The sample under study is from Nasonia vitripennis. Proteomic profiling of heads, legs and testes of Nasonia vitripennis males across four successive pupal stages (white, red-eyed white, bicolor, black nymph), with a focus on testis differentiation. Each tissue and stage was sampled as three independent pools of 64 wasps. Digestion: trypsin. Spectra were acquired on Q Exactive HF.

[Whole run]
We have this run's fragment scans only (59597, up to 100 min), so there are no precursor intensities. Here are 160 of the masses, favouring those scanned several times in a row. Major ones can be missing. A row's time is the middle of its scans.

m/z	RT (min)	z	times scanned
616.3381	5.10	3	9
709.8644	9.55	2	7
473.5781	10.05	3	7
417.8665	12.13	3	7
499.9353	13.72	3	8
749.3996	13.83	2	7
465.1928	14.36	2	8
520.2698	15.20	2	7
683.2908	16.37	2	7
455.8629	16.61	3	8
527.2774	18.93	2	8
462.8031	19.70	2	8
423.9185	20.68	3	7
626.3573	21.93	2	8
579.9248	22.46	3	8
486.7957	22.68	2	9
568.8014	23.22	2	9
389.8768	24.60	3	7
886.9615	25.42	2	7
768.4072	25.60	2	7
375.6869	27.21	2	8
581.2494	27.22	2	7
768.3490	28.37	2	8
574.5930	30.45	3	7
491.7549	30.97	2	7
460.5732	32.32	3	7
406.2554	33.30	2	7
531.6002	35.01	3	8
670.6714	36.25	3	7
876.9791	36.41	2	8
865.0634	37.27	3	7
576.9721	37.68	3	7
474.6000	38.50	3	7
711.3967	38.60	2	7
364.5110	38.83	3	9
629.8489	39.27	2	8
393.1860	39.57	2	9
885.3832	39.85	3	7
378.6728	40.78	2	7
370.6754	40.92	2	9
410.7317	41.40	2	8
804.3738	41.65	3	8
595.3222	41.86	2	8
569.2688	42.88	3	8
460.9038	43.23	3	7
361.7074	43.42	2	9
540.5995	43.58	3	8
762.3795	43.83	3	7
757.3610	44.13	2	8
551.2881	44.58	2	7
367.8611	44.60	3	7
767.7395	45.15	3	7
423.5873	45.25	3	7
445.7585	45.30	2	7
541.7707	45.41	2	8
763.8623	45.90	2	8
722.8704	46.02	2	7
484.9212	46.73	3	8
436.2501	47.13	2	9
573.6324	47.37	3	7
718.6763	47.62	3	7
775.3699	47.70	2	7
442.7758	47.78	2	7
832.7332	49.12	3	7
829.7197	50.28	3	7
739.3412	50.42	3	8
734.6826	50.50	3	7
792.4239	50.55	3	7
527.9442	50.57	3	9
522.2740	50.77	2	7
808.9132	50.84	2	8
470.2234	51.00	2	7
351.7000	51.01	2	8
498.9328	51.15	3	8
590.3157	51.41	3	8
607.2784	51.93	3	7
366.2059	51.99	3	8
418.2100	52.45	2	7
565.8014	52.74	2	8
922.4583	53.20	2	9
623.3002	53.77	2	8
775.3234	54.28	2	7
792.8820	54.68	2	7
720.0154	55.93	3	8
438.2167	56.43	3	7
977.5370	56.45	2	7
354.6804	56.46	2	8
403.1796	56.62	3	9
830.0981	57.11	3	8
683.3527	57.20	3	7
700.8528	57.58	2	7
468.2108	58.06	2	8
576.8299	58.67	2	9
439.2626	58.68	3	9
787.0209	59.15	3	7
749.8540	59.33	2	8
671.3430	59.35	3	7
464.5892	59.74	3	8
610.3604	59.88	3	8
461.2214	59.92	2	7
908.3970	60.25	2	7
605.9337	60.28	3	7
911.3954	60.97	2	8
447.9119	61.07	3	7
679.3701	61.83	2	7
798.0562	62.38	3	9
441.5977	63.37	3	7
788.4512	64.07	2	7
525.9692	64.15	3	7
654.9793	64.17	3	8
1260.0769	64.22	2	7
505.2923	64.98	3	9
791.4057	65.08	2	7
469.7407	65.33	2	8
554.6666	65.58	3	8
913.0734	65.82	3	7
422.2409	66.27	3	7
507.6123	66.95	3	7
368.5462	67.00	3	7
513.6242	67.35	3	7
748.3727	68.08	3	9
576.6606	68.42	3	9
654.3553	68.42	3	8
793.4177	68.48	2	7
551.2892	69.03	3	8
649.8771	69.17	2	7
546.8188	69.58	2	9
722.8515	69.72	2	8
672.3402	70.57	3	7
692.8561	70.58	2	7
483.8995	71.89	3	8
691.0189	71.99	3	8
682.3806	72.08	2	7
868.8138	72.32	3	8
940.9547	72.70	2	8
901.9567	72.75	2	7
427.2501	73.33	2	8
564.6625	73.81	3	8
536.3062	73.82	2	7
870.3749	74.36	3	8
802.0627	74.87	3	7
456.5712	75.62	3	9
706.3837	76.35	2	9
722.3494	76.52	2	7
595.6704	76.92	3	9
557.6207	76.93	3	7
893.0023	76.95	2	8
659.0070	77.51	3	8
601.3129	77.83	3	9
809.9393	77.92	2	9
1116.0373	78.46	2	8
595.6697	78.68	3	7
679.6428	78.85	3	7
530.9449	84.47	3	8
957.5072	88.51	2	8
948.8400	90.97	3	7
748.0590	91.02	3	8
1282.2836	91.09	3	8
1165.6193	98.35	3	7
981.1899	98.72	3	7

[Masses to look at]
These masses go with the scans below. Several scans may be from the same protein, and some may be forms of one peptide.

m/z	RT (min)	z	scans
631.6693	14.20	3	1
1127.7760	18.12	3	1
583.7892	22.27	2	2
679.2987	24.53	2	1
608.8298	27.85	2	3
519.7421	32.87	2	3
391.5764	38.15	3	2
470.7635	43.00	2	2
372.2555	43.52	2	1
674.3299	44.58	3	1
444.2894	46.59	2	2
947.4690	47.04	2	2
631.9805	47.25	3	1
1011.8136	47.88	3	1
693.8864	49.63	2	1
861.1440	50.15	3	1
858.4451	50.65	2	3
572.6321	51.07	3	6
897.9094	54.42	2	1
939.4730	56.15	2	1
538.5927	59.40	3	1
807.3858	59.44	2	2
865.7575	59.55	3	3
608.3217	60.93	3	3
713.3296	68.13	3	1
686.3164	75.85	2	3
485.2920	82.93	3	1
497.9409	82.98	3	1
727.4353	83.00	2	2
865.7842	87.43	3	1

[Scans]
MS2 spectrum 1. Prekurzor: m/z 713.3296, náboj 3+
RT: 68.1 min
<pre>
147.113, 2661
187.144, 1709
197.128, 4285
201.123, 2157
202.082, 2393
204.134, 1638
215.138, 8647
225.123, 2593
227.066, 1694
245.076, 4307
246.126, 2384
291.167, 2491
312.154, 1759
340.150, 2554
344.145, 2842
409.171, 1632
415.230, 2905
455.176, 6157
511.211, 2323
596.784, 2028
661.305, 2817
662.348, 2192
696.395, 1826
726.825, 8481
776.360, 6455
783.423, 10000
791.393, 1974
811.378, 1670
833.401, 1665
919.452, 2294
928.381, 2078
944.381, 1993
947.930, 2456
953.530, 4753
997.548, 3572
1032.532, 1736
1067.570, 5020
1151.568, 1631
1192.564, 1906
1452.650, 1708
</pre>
Candidates: {"EIDDLVMEC[+57.0215]LQEKQDSGK selected as M+1": "99%"}
Peak assignments:
147.113 → y1
204.134 → y2
291.167 → y3
662.348 → y6
791.393 → y7
919.452 → y8
1032.532 → y9
1192.564 → y10
596.784 → y10²⁺
661.305 → y11²⁺
1452.650 → y12
726.825 → y12²⁺
776.360 → y13²⁺
947.930 → y16²⁺
225.123 → b2-H2O
340.150 → b3-H2O
455.176 → b4-H2O
215.138 → a2
344.145 → internal-IDD

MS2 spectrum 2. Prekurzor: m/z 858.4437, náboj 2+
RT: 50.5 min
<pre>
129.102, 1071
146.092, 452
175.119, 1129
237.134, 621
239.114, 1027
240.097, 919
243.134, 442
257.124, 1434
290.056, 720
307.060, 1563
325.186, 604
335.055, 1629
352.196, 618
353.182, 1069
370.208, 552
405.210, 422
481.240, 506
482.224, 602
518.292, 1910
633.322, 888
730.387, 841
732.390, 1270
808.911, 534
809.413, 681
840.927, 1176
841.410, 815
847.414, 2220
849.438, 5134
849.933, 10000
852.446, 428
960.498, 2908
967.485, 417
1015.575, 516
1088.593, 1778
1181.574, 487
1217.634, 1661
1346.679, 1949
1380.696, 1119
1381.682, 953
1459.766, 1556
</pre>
Candidates: {"QQIEEKLDVDLTER": "99%"}
Peak assignments:
175.119 → y1
405.210 → y3
518.292 → y4
633.322 → y5
732.390 → y6
847.414 → y7
960.498 → y8
1088.593 → y9
1217.634 → y10
1346.679 → y11
1459.766 → y12
730.387 → y12²⁺
257.124 → b2
370.208 → b3
239.114 → b2-H2O
240.097 → b2-NH3
352.196 → b3-H2O
353.182 → b3-NH3
481.240 → b4-H2O
482.224 → b4-NH3
852.446 → b7-NH3
1181.574 → b10-NH3
849.438 → precursor-H2O²⁺
849.933 → precursor-NH3²⁺
243.134 → internal-IE

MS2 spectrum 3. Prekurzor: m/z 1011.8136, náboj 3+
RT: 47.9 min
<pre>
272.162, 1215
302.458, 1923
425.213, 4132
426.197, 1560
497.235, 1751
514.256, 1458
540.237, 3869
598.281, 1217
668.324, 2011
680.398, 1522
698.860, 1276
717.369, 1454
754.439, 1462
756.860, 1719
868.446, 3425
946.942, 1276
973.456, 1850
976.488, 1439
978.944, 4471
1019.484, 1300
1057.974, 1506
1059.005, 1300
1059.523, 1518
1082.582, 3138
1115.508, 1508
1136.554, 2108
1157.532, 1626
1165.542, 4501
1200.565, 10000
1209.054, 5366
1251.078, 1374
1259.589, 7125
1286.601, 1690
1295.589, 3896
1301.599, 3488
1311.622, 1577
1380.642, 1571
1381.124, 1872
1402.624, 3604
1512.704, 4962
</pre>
Candidates: {"GLTGNATSTNSNSNSISNNDTLSLKDSYR selected as M+2": "80%", "GLTGN[+0.9840]ATSTNSNSNSISNNDTLSLKDSYR selected as M+1": "5%"}
The extra dalton could be deamidation or an isotope peak.
Peak assignments (top candidate):
425.213 → y3
540.237 → y4
668.324 → y5
868.446 → y7
1082.582 → y9
1311.622 → y11
1512.704 → y13
756.860 → y13²⁺
1057.974 → y19²⁺
1165.542 → y21²⁺
1209.054 → y22²⁺
1259.589 → y23²⁺
1380.642 → y26²⁺
272.162 → b3
514.256 → b6
1200.565 → y22-NH3²⁺
1251.078 → y23-NH3²⁺
1286.601 → y24-NH3²⁺
426.197 → b5-NH3
497.235 → b6-NH3
598.281 → b7-NH3
1295.589 → b26-NH3²⁺

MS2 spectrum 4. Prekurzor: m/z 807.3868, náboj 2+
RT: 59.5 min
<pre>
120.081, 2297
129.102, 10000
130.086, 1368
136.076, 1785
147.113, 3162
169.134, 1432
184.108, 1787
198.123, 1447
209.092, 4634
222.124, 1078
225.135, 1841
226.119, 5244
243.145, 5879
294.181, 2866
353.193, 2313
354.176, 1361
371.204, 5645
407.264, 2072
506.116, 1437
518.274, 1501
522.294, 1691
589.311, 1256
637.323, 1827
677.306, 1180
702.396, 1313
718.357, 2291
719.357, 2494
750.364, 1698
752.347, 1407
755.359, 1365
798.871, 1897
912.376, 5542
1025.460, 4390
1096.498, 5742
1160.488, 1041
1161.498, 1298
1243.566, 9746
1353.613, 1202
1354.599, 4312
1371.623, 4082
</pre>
Candidates: {"NKQFAIC[+57.0215]DDDLFK": "99%"}
Peak assignments:
147.113 → y1
294.181 → y2
407.264 → y3
522.294 → y4
637.323 → y5
752.347 → y6
912.376 → y7
1025.460 → y8
1096.498 → y9
1243.566 → y10
1371.623 → y11
750.364 → y12²⁺
243.145 → b2
371.204 → b3
518.274 → b4
589.311 → b5
702.396 → b6
129.102 → y1-H2O
130.086 → y1-NH3
1353.613 → y11-H2O
1354.599 → y11-NH3
677.306 → y11-H2O²⁺
225.135 → b2-H2O
226.119 → b2-NH3
353.193 → b3-H2O
354.176 → b3-NH3
798.871 → precursor-NH3²⁺
506.116 → internal-C[+57.0215]DDD
120.081 → F immonium

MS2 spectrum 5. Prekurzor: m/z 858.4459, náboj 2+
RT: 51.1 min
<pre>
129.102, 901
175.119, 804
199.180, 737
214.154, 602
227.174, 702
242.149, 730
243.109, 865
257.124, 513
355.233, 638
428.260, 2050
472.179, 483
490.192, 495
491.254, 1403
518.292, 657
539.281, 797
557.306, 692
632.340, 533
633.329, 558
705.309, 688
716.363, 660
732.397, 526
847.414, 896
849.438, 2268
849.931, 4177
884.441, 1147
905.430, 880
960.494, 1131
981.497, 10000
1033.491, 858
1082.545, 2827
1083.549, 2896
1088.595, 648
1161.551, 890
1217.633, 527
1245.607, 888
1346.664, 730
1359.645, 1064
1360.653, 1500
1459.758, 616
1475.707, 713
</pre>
Same precursor as scan 2. Recurring here: that scan's y5, y6, y7, y8, y9, y10, y11 and y12.
Candidates: {"QQIEEKLDVDLTER": "99%"}
Peak assignments:
175.119 → y1
518.292 → y4
633.329 → y5
732.397 → y6
847.414 → y7
960.494 → y8
1088.595 → y9
1217.633 → y10
1346.664 → y11
1459.758 → y12
257.124 → b2
1083.549 → b9
849.438 → precursor-H2O²⁺
849.931 → precursor-NH3²⁺
Probable co-eluting peptide: LLQNYTPPTEEPGVR, charge 2, m/z 857.44; its peaks: b2 227.174, b3 355.233, y4 428.260, y5 557.306, b5 632.340, y8 884.441, y9 981.497, y10 1082.545, y11 1245.607, y12 1359.645

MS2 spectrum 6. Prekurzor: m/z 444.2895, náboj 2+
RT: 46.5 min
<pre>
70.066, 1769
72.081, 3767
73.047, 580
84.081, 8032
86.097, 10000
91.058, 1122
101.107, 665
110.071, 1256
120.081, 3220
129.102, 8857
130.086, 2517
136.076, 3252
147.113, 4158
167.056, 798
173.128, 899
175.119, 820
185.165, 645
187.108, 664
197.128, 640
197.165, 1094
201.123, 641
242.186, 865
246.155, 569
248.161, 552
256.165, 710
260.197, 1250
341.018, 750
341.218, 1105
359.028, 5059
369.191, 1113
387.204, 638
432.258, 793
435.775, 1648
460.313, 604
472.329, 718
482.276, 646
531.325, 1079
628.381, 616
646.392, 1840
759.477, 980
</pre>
Candidates: {"KLWSIIK": "99%"}
Peak assignments:
147.113 → y1
260.197 → y2
460.313 → y4
646.392 → y5
759.477 → y6
242.186 → b2
628.381 → b5
129.102 → y1-H2O
130.086 → y1-NH3
101.107 → a1
435.775 → precursor-NH3²⁺
369.191 → internal-LWS-H2O
387.204 → internal-LWS
84.081 → K-NH3 immonium
86.097 → L/I immonium

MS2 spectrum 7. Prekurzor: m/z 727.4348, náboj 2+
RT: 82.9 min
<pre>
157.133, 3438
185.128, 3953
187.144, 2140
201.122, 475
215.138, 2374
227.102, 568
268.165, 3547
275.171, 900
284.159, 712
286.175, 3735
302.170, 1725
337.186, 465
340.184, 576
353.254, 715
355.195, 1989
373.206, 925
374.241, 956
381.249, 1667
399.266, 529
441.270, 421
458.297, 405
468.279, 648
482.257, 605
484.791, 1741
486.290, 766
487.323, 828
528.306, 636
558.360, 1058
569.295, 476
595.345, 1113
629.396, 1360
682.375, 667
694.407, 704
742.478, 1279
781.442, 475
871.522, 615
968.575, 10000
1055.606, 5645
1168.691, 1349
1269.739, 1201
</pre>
Candidates: {"AITLSPELAALVGAK": "99%"}
Peak assignments:
275.171 → y3
374.241 → y4
487.323 → y5
558.360 → y6
629.396 → y7
742.478 → y8
871.522 → y9
968.575 → y10
484.791 → y10²⁺
1055.606 → y11
528.306 → y11²⁺
1168.691 → y12
1269.739 → y13
185.128 → b2
286.175 → b3
486.290 → b5
201.122 → y2-NH3
268.165 → b3-H2O
381.249 → b4-H2O
468.279 → b5-H2O
157.133 → a2
458.297 → a5
187.144 → internal-IT-CO
215.138 → internal-IT
227.102 → internal-PE
284.159 → internal-TLS-H2O
302.170 → internal-TLS
340.184 → internal-PEL
482.257 → internal-PELAA
595.345 → internal-PELAAL

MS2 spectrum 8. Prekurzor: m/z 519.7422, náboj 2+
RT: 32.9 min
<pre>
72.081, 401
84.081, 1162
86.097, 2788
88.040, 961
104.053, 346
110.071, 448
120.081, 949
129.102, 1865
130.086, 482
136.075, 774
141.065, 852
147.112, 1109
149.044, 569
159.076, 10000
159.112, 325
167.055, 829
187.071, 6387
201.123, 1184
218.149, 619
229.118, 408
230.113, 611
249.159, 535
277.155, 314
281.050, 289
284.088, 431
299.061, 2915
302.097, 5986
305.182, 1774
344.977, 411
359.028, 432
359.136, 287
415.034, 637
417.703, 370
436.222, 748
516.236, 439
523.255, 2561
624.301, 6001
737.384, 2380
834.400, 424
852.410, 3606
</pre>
Candidates: {"DADLTSMSAK": "99%"}
Peak assignments:
147.112 → y1
218.149 → y2
305.182 → y3
436.222 → y4
523.255 → y5
624.301 → y6
737.384 → y7
852.410 → y8
187.071 → b2
302.097 → b3
129.102 → y1-H2O
130.086 → y1-NH3
201.123 → y2-NH3
834.400 → y8-H2O
417.703 → y8-H2O²⁺
284.088 → b3-H2O
88.040 → a1
159.076 → a2
229.118 → internal-DL
84.081 → K-NH3 immonium
86.097 → L/I immonium
104.053 → M immonium

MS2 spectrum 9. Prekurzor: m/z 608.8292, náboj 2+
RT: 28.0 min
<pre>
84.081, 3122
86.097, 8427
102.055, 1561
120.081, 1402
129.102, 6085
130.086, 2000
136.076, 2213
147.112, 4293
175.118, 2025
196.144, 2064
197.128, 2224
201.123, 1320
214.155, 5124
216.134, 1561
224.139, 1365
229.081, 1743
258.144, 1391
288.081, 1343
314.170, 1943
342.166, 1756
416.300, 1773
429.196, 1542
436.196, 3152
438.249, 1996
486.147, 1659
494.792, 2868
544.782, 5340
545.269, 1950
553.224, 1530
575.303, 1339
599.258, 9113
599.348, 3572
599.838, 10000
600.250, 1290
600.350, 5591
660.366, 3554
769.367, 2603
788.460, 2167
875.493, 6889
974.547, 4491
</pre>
Candidates: {"[+42.0106]-ADISKDELRK": "99%"}
Peak assignments:
147.112 → y1
416.300 → y3
660.366 → y5
788.460 → y6
875.493 → y7
438.249 → y7²⁺
494.792 → y8²⁺
229.081 → b2
342.166 → b3
429.196 → b4
129.102 → y1-H2O
130.086 → y1-NH3
314.170 → a3
84.081 → K-NH3 immonium
86.097 → L/I immonium
102.055 → E immonium

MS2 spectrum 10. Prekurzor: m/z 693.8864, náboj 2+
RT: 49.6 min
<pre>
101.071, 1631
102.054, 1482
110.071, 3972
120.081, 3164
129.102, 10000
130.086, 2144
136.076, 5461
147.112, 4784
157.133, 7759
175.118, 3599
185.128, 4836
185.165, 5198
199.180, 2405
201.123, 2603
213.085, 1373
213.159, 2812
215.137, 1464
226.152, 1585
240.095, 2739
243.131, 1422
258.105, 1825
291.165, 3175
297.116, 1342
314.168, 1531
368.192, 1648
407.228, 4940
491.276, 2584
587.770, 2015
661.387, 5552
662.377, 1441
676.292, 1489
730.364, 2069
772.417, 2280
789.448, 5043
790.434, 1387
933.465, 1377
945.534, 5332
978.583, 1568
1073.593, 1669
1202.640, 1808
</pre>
Candidates: {"AIEQGVQGLSIGSK": "99%"}
Peak assignments:
147.112 → y1
291.165 → y3
491.276 → y5
661.387 → y7
789.448 → y8
945.534 → y10
1073.593 → y11
1202.640 → y12
185.128 → b2
314.168 → b3
129.102 → y1-H2O
130.086 → y1-NH3
772.417 → y8-NH3
157.133 → a2
201.123 → internal-LS
215.137 → internal-IE-CO
240.095 → internal-EQ-H2O
243.131 → internal-IE
258.105 → internal-EQ
101.071 → Q immonium
102.054 → E immonium

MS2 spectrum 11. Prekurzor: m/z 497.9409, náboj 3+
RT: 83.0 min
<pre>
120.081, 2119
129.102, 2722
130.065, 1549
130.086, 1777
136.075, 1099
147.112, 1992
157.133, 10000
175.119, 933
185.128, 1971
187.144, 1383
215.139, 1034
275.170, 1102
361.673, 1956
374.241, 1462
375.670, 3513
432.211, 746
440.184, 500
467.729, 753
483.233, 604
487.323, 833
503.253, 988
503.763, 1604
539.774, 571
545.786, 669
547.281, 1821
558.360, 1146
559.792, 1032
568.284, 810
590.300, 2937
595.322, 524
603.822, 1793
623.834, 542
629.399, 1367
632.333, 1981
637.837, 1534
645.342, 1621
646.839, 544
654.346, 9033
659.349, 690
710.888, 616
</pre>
Relative to scan 7, the neutral mass is about 37.95 Da heavier. The peaks in common include that scan's b2, y3, y4, y5, y6 and y7. Shifted by that mass, divided by the ion's charge: that scan's y10²⁺ to 503.763, y11²⁺ to 547.281.
Candidates: {"AITLSPELAALVGAK with a calcium ion in place of two protons (+37.947 Da) (unlocalised)": "90%"}
Peak assignments:
147.112 → y1
275.170 → y3
374.241 → y4
487.323 → y5
558.360 → y6
629.399 → y7
503.763 → y10²⁺
547.281 → y11²⁺
603.822 → y12²⁺
654.346 → y13²⁺
710.888 → y14²⁺
185.128 → b2
129.102 → y1-H2O
130.086 → y1-NH3
645.342 → y13-H2O²⁺
157.133 → a2
187.144 → internal-IT-CO
215.139 → internal-IT

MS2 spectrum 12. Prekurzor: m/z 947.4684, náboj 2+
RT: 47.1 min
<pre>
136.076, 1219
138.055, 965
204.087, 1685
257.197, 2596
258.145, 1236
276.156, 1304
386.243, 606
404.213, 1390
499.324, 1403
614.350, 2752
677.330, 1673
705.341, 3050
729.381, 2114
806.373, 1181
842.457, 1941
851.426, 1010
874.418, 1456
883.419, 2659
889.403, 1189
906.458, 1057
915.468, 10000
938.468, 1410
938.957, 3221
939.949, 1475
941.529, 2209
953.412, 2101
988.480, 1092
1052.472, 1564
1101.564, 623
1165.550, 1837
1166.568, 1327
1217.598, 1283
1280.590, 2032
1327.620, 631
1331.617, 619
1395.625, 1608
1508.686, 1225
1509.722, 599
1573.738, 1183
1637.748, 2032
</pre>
Candidates: {"KKEIDDLVM[+15.9949]EC[+57.0215]LQEK": "99%"}
Peak assignments:
276.156 → y2
404.213 → y3
677.330 → y5
806.373 → y6
953.412 → y7
1052.472 → y8
1165.550 → y9
1280.590 → y10
1395.625 → y11
1508.686 → y12
1637.748 → y13
883.419 → y14²⁺
257.197 → b2
386.243 → b3
499.324 → b4
614.350 → b5
729.381 → b6
842.457 → b7
941.529 → b8
1217.598 → b10
874.418 → b14²⁺
258.145 → y2-H2O
889.403 → y7-CH4SO
988.480 → y8-CH4SO
1101.564 → y9-CH4SO
1331.617 → y11-CH4SO
1573.738 → y13-CH4SO
851.426 → y14-CH4SO²⁺
915.468 → precursor-CH4SO²⁺
938.468 → precursor-H2O²⁺
938.957 → precursor-NH3²⁺

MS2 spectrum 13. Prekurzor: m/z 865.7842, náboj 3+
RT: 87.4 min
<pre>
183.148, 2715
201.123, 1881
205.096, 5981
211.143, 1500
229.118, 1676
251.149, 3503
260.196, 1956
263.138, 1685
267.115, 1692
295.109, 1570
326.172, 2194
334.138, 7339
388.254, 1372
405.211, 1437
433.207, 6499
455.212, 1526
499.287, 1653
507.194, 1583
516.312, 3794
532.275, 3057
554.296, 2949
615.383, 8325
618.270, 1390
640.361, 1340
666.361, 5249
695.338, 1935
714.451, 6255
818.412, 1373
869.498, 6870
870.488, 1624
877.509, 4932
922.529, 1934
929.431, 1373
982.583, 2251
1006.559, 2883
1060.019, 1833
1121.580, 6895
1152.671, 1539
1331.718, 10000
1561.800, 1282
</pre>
Candidates: {"AKPNSAEELLFDEEVSVLFETVK selected as M+1": "45%", "none of these": "55%"}
Peak assignments:
922.529 → y8
1060.019 → b19²⁺

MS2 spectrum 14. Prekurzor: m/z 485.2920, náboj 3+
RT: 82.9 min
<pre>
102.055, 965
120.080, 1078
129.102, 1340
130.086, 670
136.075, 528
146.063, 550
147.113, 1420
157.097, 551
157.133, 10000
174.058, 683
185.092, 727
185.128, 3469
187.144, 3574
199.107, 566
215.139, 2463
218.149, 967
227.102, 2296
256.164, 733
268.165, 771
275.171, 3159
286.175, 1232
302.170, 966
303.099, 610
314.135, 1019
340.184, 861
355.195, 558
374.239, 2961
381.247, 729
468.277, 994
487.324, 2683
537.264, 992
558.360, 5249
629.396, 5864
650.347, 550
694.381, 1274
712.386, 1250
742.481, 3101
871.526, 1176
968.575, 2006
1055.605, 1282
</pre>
The same neutral mass as scan 7, at another charge and at about the same time. Recurring here: scan 7's y4, y5, y6, y7, y8, y9, y10 and y11.
Candidates: {"AITLSPELAALVGAK": "99%"}
Peak assignments:
147.113 → y1
218.149 → y2
275.171 → y3
374.239 → y4
487.324 → y5
558.360 → y6
629.396 → y7
742.481 → y8
871.526 → y9
968.575 → y10
1055.605 → y11
185.128 → b2
286.175 → b3
712.386 → b7
129.102 → y1-H2O
130.086 → y1-NH3
268.165 → b3-H2O
381.247 → b4-H2O
468.277 → b5-H2O
694.381 → b7-H2O
157.133 → a2
157.097 → internal-VG
185.092 → internal-SP
187.144 → internal-IT-CO
199.107 → internal-PE-CO
215.139 → internal-IT
227.102 → internal-PE
256.164 → internal-LAA
302.170 → internal-TLS
314.135 → internal-SPE
340.184 → internal-PEL
102.055 → E immonium

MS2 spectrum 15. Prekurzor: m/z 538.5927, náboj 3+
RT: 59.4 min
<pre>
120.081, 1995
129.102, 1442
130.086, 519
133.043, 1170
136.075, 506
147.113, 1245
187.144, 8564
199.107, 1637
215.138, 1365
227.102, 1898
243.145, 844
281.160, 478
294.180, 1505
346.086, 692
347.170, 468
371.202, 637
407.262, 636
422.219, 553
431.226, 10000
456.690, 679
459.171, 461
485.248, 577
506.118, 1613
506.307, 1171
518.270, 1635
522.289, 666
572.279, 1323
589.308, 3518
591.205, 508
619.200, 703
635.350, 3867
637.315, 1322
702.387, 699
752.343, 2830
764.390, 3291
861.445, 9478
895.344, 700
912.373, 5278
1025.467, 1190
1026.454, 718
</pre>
The same neutral mass as scan 4, in a different charge state and at about the same time. Recurring here: that scan's y1, y2, y3, y4, y5, y6, y7 and y8.
Candidates: {"NKQFAIC[+57.0215]DDDLFK": "99%"}
Peak assignments:
147.113 → y1
294.180 → y2
407.262 → y3
522.289 → y4
637.315 → y5
752.343 → y6
912.373 → y7
456.690 → y7²⁺
1025.467 → y8
243.145 → b2
371.202 → b3
518.270 → b4
589.308 → b5
702.387 → b6
129.102 → y1-H2O
130.086 → y1-NH3
895.344 → y7-NH3
572.279 → b5-NH3
346.086 → internal-DDD
347.170 → internal-QFA
459.171 → internal-DDDL
506.118 → internal-C[+57.0215]DDD
120.081 → F immonium
133.043 → C(cam) immonium
Probable co-eluting peptide: TIPEEAFLR, charge 2, m/z 538.29; its peaks: b2 215.138, y4 506.307, y5 635.350, y6 764.390, y7 861.445

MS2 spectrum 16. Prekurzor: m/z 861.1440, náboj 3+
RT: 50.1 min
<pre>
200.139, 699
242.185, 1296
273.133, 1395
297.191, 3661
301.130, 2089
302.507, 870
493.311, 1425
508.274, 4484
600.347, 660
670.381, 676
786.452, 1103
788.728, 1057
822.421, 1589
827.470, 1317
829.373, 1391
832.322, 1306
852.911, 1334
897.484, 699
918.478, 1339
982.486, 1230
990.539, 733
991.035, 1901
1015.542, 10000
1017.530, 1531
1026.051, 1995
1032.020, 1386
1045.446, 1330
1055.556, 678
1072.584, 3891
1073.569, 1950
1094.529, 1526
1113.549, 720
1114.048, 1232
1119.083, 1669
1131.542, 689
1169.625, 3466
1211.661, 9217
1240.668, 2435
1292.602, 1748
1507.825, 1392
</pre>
Candidates: {"KITWASVASQPAKPVPPLSSTQGTK selected as M+2": "90%"}
Peak assignments:
918.478 → y9
1015.542 → y10
508.274 → y10²⁺
1211.661 → y12
670.381 → y13²⁺
1507.825 → y15
897.484 → y18²⁺
990.539 → y20²⁺
1026.051 → y21²⁺
1119.083 → y22²⁺
242.185 → b2
600.347 → b5
786.452 → b7
1072.584 → b10
1169.625 → b11
1240.668 → b12
1017.530 → y21-NH3²⁺
1055.556 → b10-NH3
200.139 → internal-AK
297.191 → internal-PAK
493.311 → internal-PAKPV
991.035 → y20²⁺ iso1

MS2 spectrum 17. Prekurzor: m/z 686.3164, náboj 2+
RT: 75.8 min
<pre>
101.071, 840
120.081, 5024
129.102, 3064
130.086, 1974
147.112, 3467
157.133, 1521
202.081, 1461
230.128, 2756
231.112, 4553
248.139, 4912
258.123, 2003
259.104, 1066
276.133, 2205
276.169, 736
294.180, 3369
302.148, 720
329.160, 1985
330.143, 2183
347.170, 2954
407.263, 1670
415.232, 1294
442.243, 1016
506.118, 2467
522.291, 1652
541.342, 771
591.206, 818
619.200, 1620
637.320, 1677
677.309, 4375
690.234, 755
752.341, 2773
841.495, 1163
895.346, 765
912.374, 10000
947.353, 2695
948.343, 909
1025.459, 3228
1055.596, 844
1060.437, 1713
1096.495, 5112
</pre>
Against scan 15, the neutral mass is about 242.14 Da lighter. Shared peaks include scan 15's y1, y2, y3, y4, y5, y6, y7 and y8. Moved by the same mass: scan 15's b4 to 276.133 (b2 here), b5 to 347.170 (b3 here).
Candidates: {"QFAIC[+57.0215]DDDLFK": "99%"}
Peak assignments:
147.112 → y1
294.180 → y2
407.263 → y3
522.291 → y4
637.320 → y5
752.341 → y6
912.374 → y7
1025.459 → y8
1096.495 → y9
276.133 → b2
347.170 → b3
129.102 → y1-H2O
130.086 → y1-NH3
276.169 → y2-H2O
895.346 → y7-NH3
258.123 → b2-H2O
259.104 → b2-NH3
329.160 → b3-H2O
330.143 → b3-NH3
442.243 → b4-H2O
947.353 → b8-H2O
948.343 → b8-NH3
1060.437 → b9-H2O
101.071 → a1
248.139 → a2
677.309 → precursor-H2O²⁺
506.118 → internal-C[+57.0215]DDD
120.081 → F immonium

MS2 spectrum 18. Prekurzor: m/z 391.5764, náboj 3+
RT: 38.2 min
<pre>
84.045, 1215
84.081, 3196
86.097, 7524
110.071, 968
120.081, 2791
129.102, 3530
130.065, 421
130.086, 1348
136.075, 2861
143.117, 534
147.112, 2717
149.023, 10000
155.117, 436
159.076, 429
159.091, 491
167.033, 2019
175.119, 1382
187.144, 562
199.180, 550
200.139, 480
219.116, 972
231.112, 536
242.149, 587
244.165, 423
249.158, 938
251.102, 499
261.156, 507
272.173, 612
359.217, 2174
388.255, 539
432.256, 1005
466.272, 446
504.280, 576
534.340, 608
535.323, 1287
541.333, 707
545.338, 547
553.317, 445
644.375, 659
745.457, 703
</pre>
Relative to scan 6, this peptide measures about 285.14 Da heavier. Moved by the same mass: that scan's y1 to 432.256 (y3 here), y2 to 545.338 (y4 here), y4 to 745.457 (y6 here).
Candidates: {"KLWSIIKER": "99%"}
Peak assignments:
175.119 → y1
432.256 → y3
545.338 → y4
745.457 → y6
249.158 → y6³⁺
466.272 → y7²⁺
84.045 → E-H2O immonium
84.081 → K-NH3 immonium
86.097 → L/I immonium
159.091 → W immonium

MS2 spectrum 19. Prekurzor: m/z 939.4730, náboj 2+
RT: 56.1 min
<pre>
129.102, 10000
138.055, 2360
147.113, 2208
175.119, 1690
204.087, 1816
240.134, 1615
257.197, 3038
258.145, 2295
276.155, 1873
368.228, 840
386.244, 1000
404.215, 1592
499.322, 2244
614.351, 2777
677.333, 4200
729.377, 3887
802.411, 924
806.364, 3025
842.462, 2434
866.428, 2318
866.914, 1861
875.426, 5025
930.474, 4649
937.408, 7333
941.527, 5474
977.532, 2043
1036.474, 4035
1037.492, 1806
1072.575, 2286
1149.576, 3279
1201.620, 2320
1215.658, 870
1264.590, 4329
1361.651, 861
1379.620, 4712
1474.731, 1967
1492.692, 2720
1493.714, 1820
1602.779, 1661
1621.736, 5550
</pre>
Compared with scan 12, this peptide measures about 15.99 Da lighter. Recurring here: scan 12's b5, b6, b7, b8, y2, y3, y5 and y6. Moved by the same mass, divided by the ion's charge: scan 12's b10 to 1201.620, b14²⁺ to 866.428, y7 to 937.408, y8 to 1036.474, y9 to 1149.576.
Candidates: {"KKEIDDLVMEC[+57.0215]LQEK": "99%"}
Peak assignments:
147.113 → y1
276.155 → y2
404.215 → y3
677.333 → y5
806.364 → y6
937.408 → y7
1036.474 → y8
1149.576 → y9
1264.590 → y10
1379.620 → y11
1492.692 → y12
1621.736 → y13
875.426 → y14²⁺
257.197 → b2
386.244 → b3
499.322 → b4
614.351 → b5
729.377 → b6
842.462 → b7
941.527 → b8
1072.575 → b9
1201.620 → b10
1361.651 → b11
1474.731 → b12
1602.779 → b13
866.428 → b14²⁺
129.102 → y1-H2O
258.145 → y2-H2O
866.914 → y14-NH3²⁺
368.228 → b3-H2O
930.474 → precursor-H2O²⁺

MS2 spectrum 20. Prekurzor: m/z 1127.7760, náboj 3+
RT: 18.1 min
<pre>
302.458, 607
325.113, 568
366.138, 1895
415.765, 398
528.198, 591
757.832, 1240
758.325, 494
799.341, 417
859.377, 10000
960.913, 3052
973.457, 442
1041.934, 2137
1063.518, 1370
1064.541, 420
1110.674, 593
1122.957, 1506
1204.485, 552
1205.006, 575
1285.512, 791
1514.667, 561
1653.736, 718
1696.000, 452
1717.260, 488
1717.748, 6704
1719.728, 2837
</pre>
Candidates: none found

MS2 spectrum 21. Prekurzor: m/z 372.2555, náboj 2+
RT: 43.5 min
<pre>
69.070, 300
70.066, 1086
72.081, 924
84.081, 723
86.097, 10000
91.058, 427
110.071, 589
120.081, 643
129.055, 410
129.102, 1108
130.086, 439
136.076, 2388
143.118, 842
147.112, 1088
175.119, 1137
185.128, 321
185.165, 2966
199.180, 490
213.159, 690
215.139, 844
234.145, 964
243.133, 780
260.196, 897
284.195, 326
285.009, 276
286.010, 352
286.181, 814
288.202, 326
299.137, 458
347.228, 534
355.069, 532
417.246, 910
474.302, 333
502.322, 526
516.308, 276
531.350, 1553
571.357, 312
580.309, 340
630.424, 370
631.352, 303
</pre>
Candidates: {"IVALLSK": "99%"}
Peak assignments:
147.112 → y1
234.145 → y2
347.228 → y3
531.350 → y5
630.424 → y6
213.159 → b2
284.195 → b3
129.102 → y1-H2O
130.086 → y1-NH3
185.165 → a2
185.128 → internal-AL
72.081 → V immonium
84.081 → K-NH3 immonium
86.097 → L/I immonium

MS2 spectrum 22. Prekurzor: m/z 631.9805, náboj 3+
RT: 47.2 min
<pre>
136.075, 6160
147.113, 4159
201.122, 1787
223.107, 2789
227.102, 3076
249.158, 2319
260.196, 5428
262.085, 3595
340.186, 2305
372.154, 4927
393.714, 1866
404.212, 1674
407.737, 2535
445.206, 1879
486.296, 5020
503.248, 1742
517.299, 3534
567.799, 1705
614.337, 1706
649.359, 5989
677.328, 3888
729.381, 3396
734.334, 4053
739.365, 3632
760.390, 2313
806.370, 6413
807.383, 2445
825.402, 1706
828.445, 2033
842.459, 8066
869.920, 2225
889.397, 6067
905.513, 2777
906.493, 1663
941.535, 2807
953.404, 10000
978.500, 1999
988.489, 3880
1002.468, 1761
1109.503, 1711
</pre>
The same neutral mass as scan 12, at another charge and at about the same time. Recurring here: that scan's b6, b7, b8, y3, y5, y6 and y7.
Candidates: {"KKEIDDLVM[+15.9949]EC[+57.0215]LQEK": "99%"}
Peak assignments:
147.113 → y1
404.212 → y3
517.299 → y4
677.328 → y5
806.370 → y6
953.404 → y7
729.381 → b6
842.459 → b7
941.535 → b8

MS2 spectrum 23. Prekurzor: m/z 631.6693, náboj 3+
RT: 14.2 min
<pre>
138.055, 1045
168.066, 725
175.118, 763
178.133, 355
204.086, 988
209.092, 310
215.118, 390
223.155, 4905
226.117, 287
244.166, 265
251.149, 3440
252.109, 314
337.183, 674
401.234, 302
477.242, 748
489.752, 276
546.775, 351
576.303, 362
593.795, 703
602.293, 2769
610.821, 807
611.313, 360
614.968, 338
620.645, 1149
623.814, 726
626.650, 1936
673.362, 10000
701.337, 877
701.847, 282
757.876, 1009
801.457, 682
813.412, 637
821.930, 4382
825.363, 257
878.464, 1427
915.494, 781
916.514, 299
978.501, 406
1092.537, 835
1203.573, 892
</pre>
Candidates: {"HIKLENNENKPVTNSR": "99%"}
Peak assignments:
175.118 → y1
477.242 → y4
576.303 → y5
673.362 → y6
337.183 → y6²⁺
801.457 → y7
401.234 → y7²⁺
915.494 → y8
701.337 → y12²⁺
757.876 → y13²⁺
821.930 → y14²⁺
878.464 → y15²⁺
251.149 → b2
978.501 → b8
489.752 → b8²⁺
1092.537 → b9
546.775 → b9²⁺
610.821 → b10²⁺
813.412 → y14-NH3²⁺
223.155 → a2

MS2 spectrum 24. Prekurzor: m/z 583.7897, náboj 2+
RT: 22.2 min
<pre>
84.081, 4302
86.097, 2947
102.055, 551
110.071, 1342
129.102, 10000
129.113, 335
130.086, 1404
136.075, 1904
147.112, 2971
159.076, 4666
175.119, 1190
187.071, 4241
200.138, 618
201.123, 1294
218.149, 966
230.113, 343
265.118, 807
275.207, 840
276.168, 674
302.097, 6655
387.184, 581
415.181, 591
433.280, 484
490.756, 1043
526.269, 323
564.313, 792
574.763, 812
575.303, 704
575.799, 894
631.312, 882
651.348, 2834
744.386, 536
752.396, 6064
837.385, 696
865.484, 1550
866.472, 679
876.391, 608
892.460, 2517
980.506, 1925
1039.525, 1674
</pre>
Relative to scan 8, the neutral mass is about 128.10 Da heavier. Recurring here: scan 8's b2, b3 and y1. Moved by the same mass: scan 8's y3 to 433.280 (y4 here), y4 to 564.313 (y5 here), y5 to 651.348 (y6 here), y6 to 752.396 (y7 here), y7 to 865.484 (y8 here).
Candidates: {"DADLTSMSAKK": "99%"}
Peak assignments:
147.112 → y1
275.207 → y2
433.280 → y4
564.313 → y5
651.348 → y6
752.396 → y7
865.484 → y8
980.506 → y9
490.756 → y9²⁺
187.071 → b2
302.097 → b3
415.181 → b4
129.102 → y1-H2O
130.086 → y1-NH3
159.076 → a2
387.184 → a4
200.138 → internal-AK
84.081 → K-NH3 immonium
86.097 → L/I immonium

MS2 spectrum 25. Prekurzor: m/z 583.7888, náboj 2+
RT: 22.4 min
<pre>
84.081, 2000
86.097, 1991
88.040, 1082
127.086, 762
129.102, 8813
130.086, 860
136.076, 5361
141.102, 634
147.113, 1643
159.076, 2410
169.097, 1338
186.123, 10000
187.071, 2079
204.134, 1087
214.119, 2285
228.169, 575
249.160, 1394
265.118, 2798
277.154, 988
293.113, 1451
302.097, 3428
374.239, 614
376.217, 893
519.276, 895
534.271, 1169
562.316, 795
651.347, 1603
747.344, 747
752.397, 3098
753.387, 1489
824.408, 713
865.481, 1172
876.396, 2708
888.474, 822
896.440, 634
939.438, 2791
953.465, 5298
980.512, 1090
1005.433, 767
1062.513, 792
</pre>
Same precursor as scan 24 and at about the same time. The peaks in common include that scan's b2, b3, y1, y6, y7, y8 and y9.
Candidates: {"DADLTSMSAKK": "99%"}
Peak assignments:
147.113 → y1
651.347 → y6
752.397 → y7
865.481 → y8
980.512 → y9
187.071 → b2
302.097 → b3
129.102 → y1-H2O
130.086 → y1-NH3
88.040 → a1
159.076 → a2
84.081 → K-NH3 immonium
86.097 → L/I immonium

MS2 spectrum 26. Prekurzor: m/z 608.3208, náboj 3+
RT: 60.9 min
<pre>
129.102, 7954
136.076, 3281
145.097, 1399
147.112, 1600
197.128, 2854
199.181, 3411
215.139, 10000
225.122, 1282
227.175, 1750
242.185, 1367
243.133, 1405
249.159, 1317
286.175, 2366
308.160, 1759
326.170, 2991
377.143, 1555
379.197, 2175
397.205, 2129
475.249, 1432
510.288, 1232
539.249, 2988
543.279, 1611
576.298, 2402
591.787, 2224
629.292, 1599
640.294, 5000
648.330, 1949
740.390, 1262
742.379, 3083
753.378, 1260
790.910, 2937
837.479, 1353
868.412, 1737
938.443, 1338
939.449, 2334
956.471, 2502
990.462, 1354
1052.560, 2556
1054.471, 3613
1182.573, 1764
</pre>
Candidates: {"EITAILKDADLTSM[+15.9949]SAK": "99%"}
Peak assignments:
147.112 → y1
539.249 → y5
640.294 → y6
753.378 → y7
868.412 → y8
939.449 → y9
1054.471 → y10
1182.573 → y11
591.787 → y11²⁺
648.330 → y12²⁺
740.390 → y14²⁺
790.910 → y15²⁺
243.133 → b2
129.102 → y1-H2O
475.249 → y5-CH4SO
576.298 → y6-CH4SO
225.122 → b2-H2O
326.170 → b3-H2O
397.205 → b4-H2O
510.288 → b5-H2O
1052.560 → b10-H2O
215.139 → a2
199.181 → internal-IL-CO
227.175 → internal-IL
242.185 → internal-LK
286.175 → internal-ITA

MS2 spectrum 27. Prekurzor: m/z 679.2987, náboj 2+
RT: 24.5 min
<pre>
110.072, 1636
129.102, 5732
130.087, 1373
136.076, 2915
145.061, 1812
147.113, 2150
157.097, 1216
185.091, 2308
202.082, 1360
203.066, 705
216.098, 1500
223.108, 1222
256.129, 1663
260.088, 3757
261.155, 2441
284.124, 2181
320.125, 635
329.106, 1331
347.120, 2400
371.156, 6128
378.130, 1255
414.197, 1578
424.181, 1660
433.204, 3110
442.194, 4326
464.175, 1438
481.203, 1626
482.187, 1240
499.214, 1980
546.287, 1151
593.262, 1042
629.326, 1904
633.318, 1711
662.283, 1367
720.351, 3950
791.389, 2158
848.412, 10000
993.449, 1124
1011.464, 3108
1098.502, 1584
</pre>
Candidates: {"SGDSYGASSIGDNK": "99%"}
Peak assignments:
147.113 → y1
261.155 → y2
433.204 → y4
546.287 → y5
633.318 → y6
720.351 → y7
791.389 → y8
848.412 → y9
1098.502 → y11
145.061 → b2
260.088 → b3
347.120 → b4
129.102 → y1-H2O
130.087 → y1-NH3
329.106 → b4-H2O
203.066 → internal-DS
216.098 → internal-GAS
136.076 → Y immonium

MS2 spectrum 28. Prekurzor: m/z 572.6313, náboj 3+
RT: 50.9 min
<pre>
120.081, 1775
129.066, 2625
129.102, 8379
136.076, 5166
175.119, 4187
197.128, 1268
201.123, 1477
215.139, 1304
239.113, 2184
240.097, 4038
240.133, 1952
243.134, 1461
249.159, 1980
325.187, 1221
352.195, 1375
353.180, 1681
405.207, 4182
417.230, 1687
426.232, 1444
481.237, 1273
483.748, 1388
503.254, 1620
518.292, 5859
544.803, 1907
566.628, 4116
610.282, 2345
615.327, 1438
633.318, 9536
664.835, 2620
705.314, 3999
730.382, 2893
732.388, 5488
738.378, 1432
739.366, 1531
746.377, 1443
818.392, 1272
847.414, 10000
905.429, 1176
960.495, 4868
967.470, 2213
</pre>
The same neutral mass as scan 2, in a different charge state and at about the same time. The peaks in common include that scan's y1, y3, y4, y5, y6, y7, y8 and y12²⁺.
Candidates: {"QQIEEKLDVDLTER": "99%"}
Peak assignments:
175.119 → y1
405.207 → y3
518.292 → y4
633.318 → y5
732.388 → y6
847.414 → y7
960.495 → y8
544.803 → y9²⁺
730.382 → y12²⁺
664.835 → y11-H2O²⁺
239.113 → b2-H2O
240.097 → b2-NH3
352.195 → b3-H2O
353.180 → b3-NH3
481.237 → b4-H2O
610.282 → b5-H2O
738.378 → b6-H2O
739.366 → b6-NH3
426.232 → b7-H2O²⁺
967.470 → b8-NH3
483.748 → b8-H2O²⁺
566.628 → precursor-H2O³⁺
197.128 → internal-LT-H2O
215.139 → internal-LT
243.134 → internal-IE

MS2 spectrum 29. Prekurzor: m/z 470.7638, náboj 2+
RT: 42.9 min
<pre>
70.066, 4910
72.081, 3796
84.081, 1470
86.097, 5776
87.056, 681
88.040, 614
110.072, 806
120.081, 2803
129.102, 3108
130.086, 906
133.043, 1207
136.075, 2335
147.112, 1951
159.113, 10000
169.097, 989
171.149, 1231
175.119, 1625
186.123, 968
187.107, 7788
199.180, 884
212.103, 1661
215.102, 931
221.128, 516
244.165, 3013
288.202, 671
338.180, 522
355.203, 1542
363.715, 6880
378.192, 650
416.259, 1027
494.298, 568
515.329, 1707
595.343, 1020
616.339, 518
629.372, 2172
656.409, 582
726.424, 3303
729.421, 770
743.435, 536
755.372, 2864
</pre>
Candidates: {"DVPNVQLR": "99%"}
Peak assignments:
175.119 → y1
288.202 → y2
416.259 → y3
515.329 → y4
629.372 → y5
726.424 → y6
363.715 → y6²⁺
215.102 → b2
355.203 → y6-NH3²⁺
88.040 → a1
187.107 → a2
212.103 → internal-PN
70.066 → P immonium
72.081 → V immonium
86.097 → L/I immonium
87.056 → N immonium

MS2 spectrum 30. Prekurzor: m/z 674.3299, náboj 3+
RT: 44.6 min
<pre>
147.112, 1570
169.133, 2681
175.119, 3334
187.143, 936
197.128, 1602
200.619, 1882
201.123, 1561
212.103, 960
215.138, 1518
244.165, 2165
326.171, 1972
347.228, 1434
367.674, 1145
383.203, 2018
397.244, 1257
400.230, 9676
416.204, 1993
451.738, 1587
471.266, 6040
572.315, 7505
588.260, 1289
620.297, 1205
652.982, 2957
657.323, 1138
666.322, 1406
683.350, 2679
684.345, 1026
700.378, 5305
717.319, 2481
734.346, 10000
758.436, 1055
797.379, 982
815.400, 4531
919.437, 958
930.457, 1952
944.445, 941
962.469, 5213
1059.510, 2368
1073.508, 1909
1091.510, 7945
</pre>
Candidates: {"VKNDYNPVEFDQTAPGAR": "99%"}
Peak assignments:
175.119 → y1
400.230 → y4
200.619 → y4²⁺
471.266 → y5
572.315 → y6
700.378 → y7
815.400 → y8
962.469 → y9
1091.510 → y10
620.297 → b5
734.346 → b6
367.674 → b6²⁺
416.204 → b7²⁺
1059.510 → b9
383.203 → y4-NH3
683.350 → y7-NH3
1073.508 → y10-H2O
717.319 → b6-NH3
169.133 → internal-PV-CO
197.128 → internal-PV
212.103 → internal-NP
326.171 → internal-PVE

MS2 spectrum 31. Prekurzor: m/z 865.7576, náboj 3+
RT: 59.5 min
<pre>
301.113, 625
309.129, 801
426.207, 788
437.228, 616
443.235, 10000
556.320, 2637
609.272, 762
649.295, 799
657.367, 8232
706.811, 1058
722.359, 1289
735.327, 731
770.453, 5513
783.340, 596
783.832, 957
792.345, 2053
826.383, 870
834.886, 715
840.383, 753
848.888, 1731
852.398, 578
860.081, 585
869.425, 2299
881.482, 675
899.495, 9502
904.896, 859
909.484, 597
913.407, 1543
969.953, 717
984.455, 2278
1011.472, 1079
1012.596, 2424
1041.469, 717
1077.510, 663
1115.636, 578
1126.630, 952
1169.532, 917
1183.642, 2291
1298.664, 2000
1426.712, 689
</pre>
Candidates: none found

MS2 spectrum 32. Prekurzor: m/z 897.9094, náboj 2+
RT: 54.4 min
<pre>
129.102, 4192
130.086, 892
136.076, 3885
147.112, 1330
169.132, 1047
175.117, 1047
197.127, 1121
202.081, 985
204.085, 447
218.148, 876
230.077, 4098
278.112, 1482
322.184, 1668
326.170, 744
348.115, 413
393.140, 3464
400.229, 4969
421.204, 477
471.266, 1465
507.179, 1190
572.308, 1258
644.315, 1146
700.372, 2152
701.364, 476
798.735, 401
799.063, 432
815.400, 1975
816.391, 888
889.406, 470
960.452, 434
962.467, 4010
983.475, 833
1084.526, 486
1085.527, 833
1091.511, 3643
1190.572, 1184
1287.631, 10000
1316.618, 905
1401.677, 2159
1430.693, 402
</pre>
Candidates: {"NDYNPVEFDQTAPGAR selected as M+1": "99%"}
Peak assignments:
175.117 → y1
400.229 → y4
471.266 → y5
572.308 → y6
700.372 → y7
815.400 → y8
962.467 → y9
1091.511 → y10
1190.572 → y11
1287.631 → y12
644.315 → y12²⁺
1401.677 → y13
230.077 → b2
393.140 → b3
507.179 → b4
202.081 → a2
169.132 → internal-PV-CO
197.127 → internal-PV
278.112 → internal-YN
326.170 → internal-PVE
136.076 → Y immonium

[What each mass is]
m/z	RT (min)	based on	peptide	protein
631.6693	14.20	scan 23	HIKLENNENKPVTNSR	YTH domain-containing protein (A0A7M7H6L2)
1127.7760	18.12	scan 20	unknown	-
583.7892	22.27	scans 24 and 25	DADLTSMSAKK	Upstream activation factor subunit spp27 (A0A7M7GD48)
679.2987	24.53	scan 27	SGDSYGASSIGDNK	YTH domain-containing protein (A0A7M7H6L2)
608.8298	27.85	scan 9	[+42.0106]-ADISKDELRK	Upstream activation factor subunit spp27 (A0A7M7GD48)
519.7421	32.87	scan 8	DADLTSMSAK	Upstream activation factor subunit spp27 (A0A7M7GD48)
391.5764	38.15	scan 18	KLWSIIKER	Upstream activation factor subunit spp27 (A0A7M7GD48)
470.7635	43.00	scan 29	DVPNVQLR	YTH domain-containing protein (A0A7M7H6L2)
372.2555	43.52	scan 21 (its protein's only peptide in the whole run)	IVALLSK	Uncharacterized protein (A0A7M7QXF5) (rests on one peptide)
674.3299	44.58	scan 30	VKNDYNPVEFDQTAPGAR	YTH domain-containing protein (A0A7M7H6L2)
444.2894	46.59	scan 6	KLWSIIK	Upstream activation factor subunit spp27 (A0A7M7GD48)
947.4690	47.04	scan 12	KKEIDDLVM[+15.9949]EC[+57.0215]LQEK	Upstream activation factor subunit spp27 (A0A7M7GD48)
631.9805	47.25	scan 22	KKEIDDLVM[+15.9949]EC[+57.0215]LQEK	Upstream activation factor subunit spp27 (A0A7M7GD48)
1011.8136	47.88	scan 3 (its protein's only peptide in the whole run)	GLTGNATSTNSNSNSISNNDTLSLKDSYR selected as M+2 (uncertain)	Uncharacterized protein (A0A7M7QXF5) (rests on one peptide)
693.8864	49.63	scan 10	AIEQGVQGLSIGSK	YTH domain-containing protein (A0A7M7H6L2)
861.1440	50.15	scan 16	KITWASVASQPAKPVPPLSSTQGTK selected as M+2	YTH domain-containing protein (A0A7M7H6L2)
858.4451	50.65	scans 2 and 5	QQIEEKLDVDLTER	Upstream activation factor subunit spp27 (A0A7M7GD48)
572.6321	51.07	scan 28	QQIEEKLDVDLTER	Upstream activation factor subunit spp27 (A0A7M7GD48)
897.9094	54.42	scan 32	NDYNPVEFDQTAPGAR selected as M+1	YTH domain-containing protein (A0A7M7H6L2)
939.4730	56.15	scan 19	KKEIDDLVMEC[+57.0215]LQEK	Upstream activation factor subunit spp27 (A0A7M7GD48)
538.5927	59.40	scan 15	NKQFAIC[+57.0215]DDDLFK	Upstream activation factor subunit spp27 (A0A7M7GD48)
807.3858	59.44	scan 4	NKQFAIC[+57.0215]DDDLFK	Upstream activation factor subunit spp27 (A0A7M7GD48)
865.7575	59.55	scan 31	unknown	-
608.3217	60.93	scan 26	EITAILKDADLTSM[+15.9949]SAK	Upstream activation factor subunit spp27 (A0A7M7GD48)
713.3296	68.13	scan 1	EIDDLVMEC[+57.0215]LQEKQDSGK selected as M+1	Upstream activation factor subunit spp27 (A0A7M7GD48)
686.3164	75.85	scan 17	QFAIC[+57.0215]DDDLFK	Upstream activation factor subunit spp27 (A0A7M7GD48)
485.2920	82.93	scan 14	AITLSPELAALVGAK	Upstream activation factor subunit spp27 (A0A7M7GD48)
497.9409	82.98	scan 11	AITLSPELAALVGAK, carrying a calcium ion in place of two protons (+37.947 Da) at an undetermined site	Upstream activation factor subunit spp27 (A0A7M7GD48)
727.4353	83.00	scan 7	AITLSPELAALVGAK	Upstream activation factor subunit spp27 (A0A7M7GD48)
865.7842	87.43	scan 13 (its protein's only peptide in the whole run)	AKPNSAEELLFDEEVSVLFETVK selected as M+1 (only a guess)	Uncharacterized protein (A0A7M7QXF5), if the peptide is right (rests on one peptide)

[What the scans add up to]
- Scans 1, 2, 4, 5, 6, 7, 8, 9, 11, 12, 14, 15, 17, 18, 19, 22, 24, 25, 26 and 28: 12 peptides of Upstream activation factor subunit spp27 (A0A7M7GD48). These scans cover residues 2-29, 32-65, 192-206, 216-224 and 231-243 of its 265 residues.
- Scans 3 and 21: 2 peptides of Uncharacterized protein (A0A7M7QXF5). These scans cover residues 753-759 and 932-960 of its 1336 residues. Scan 13 may belong here too.
- Scans 10, 16, 23, 27, 29, 30 and 32: 7 peptides of YTH domain-containing protein (A0A7M7H6L2). These scans cover residues 160-187, 233-257, 413-430 and 524-547 of its 652 residues.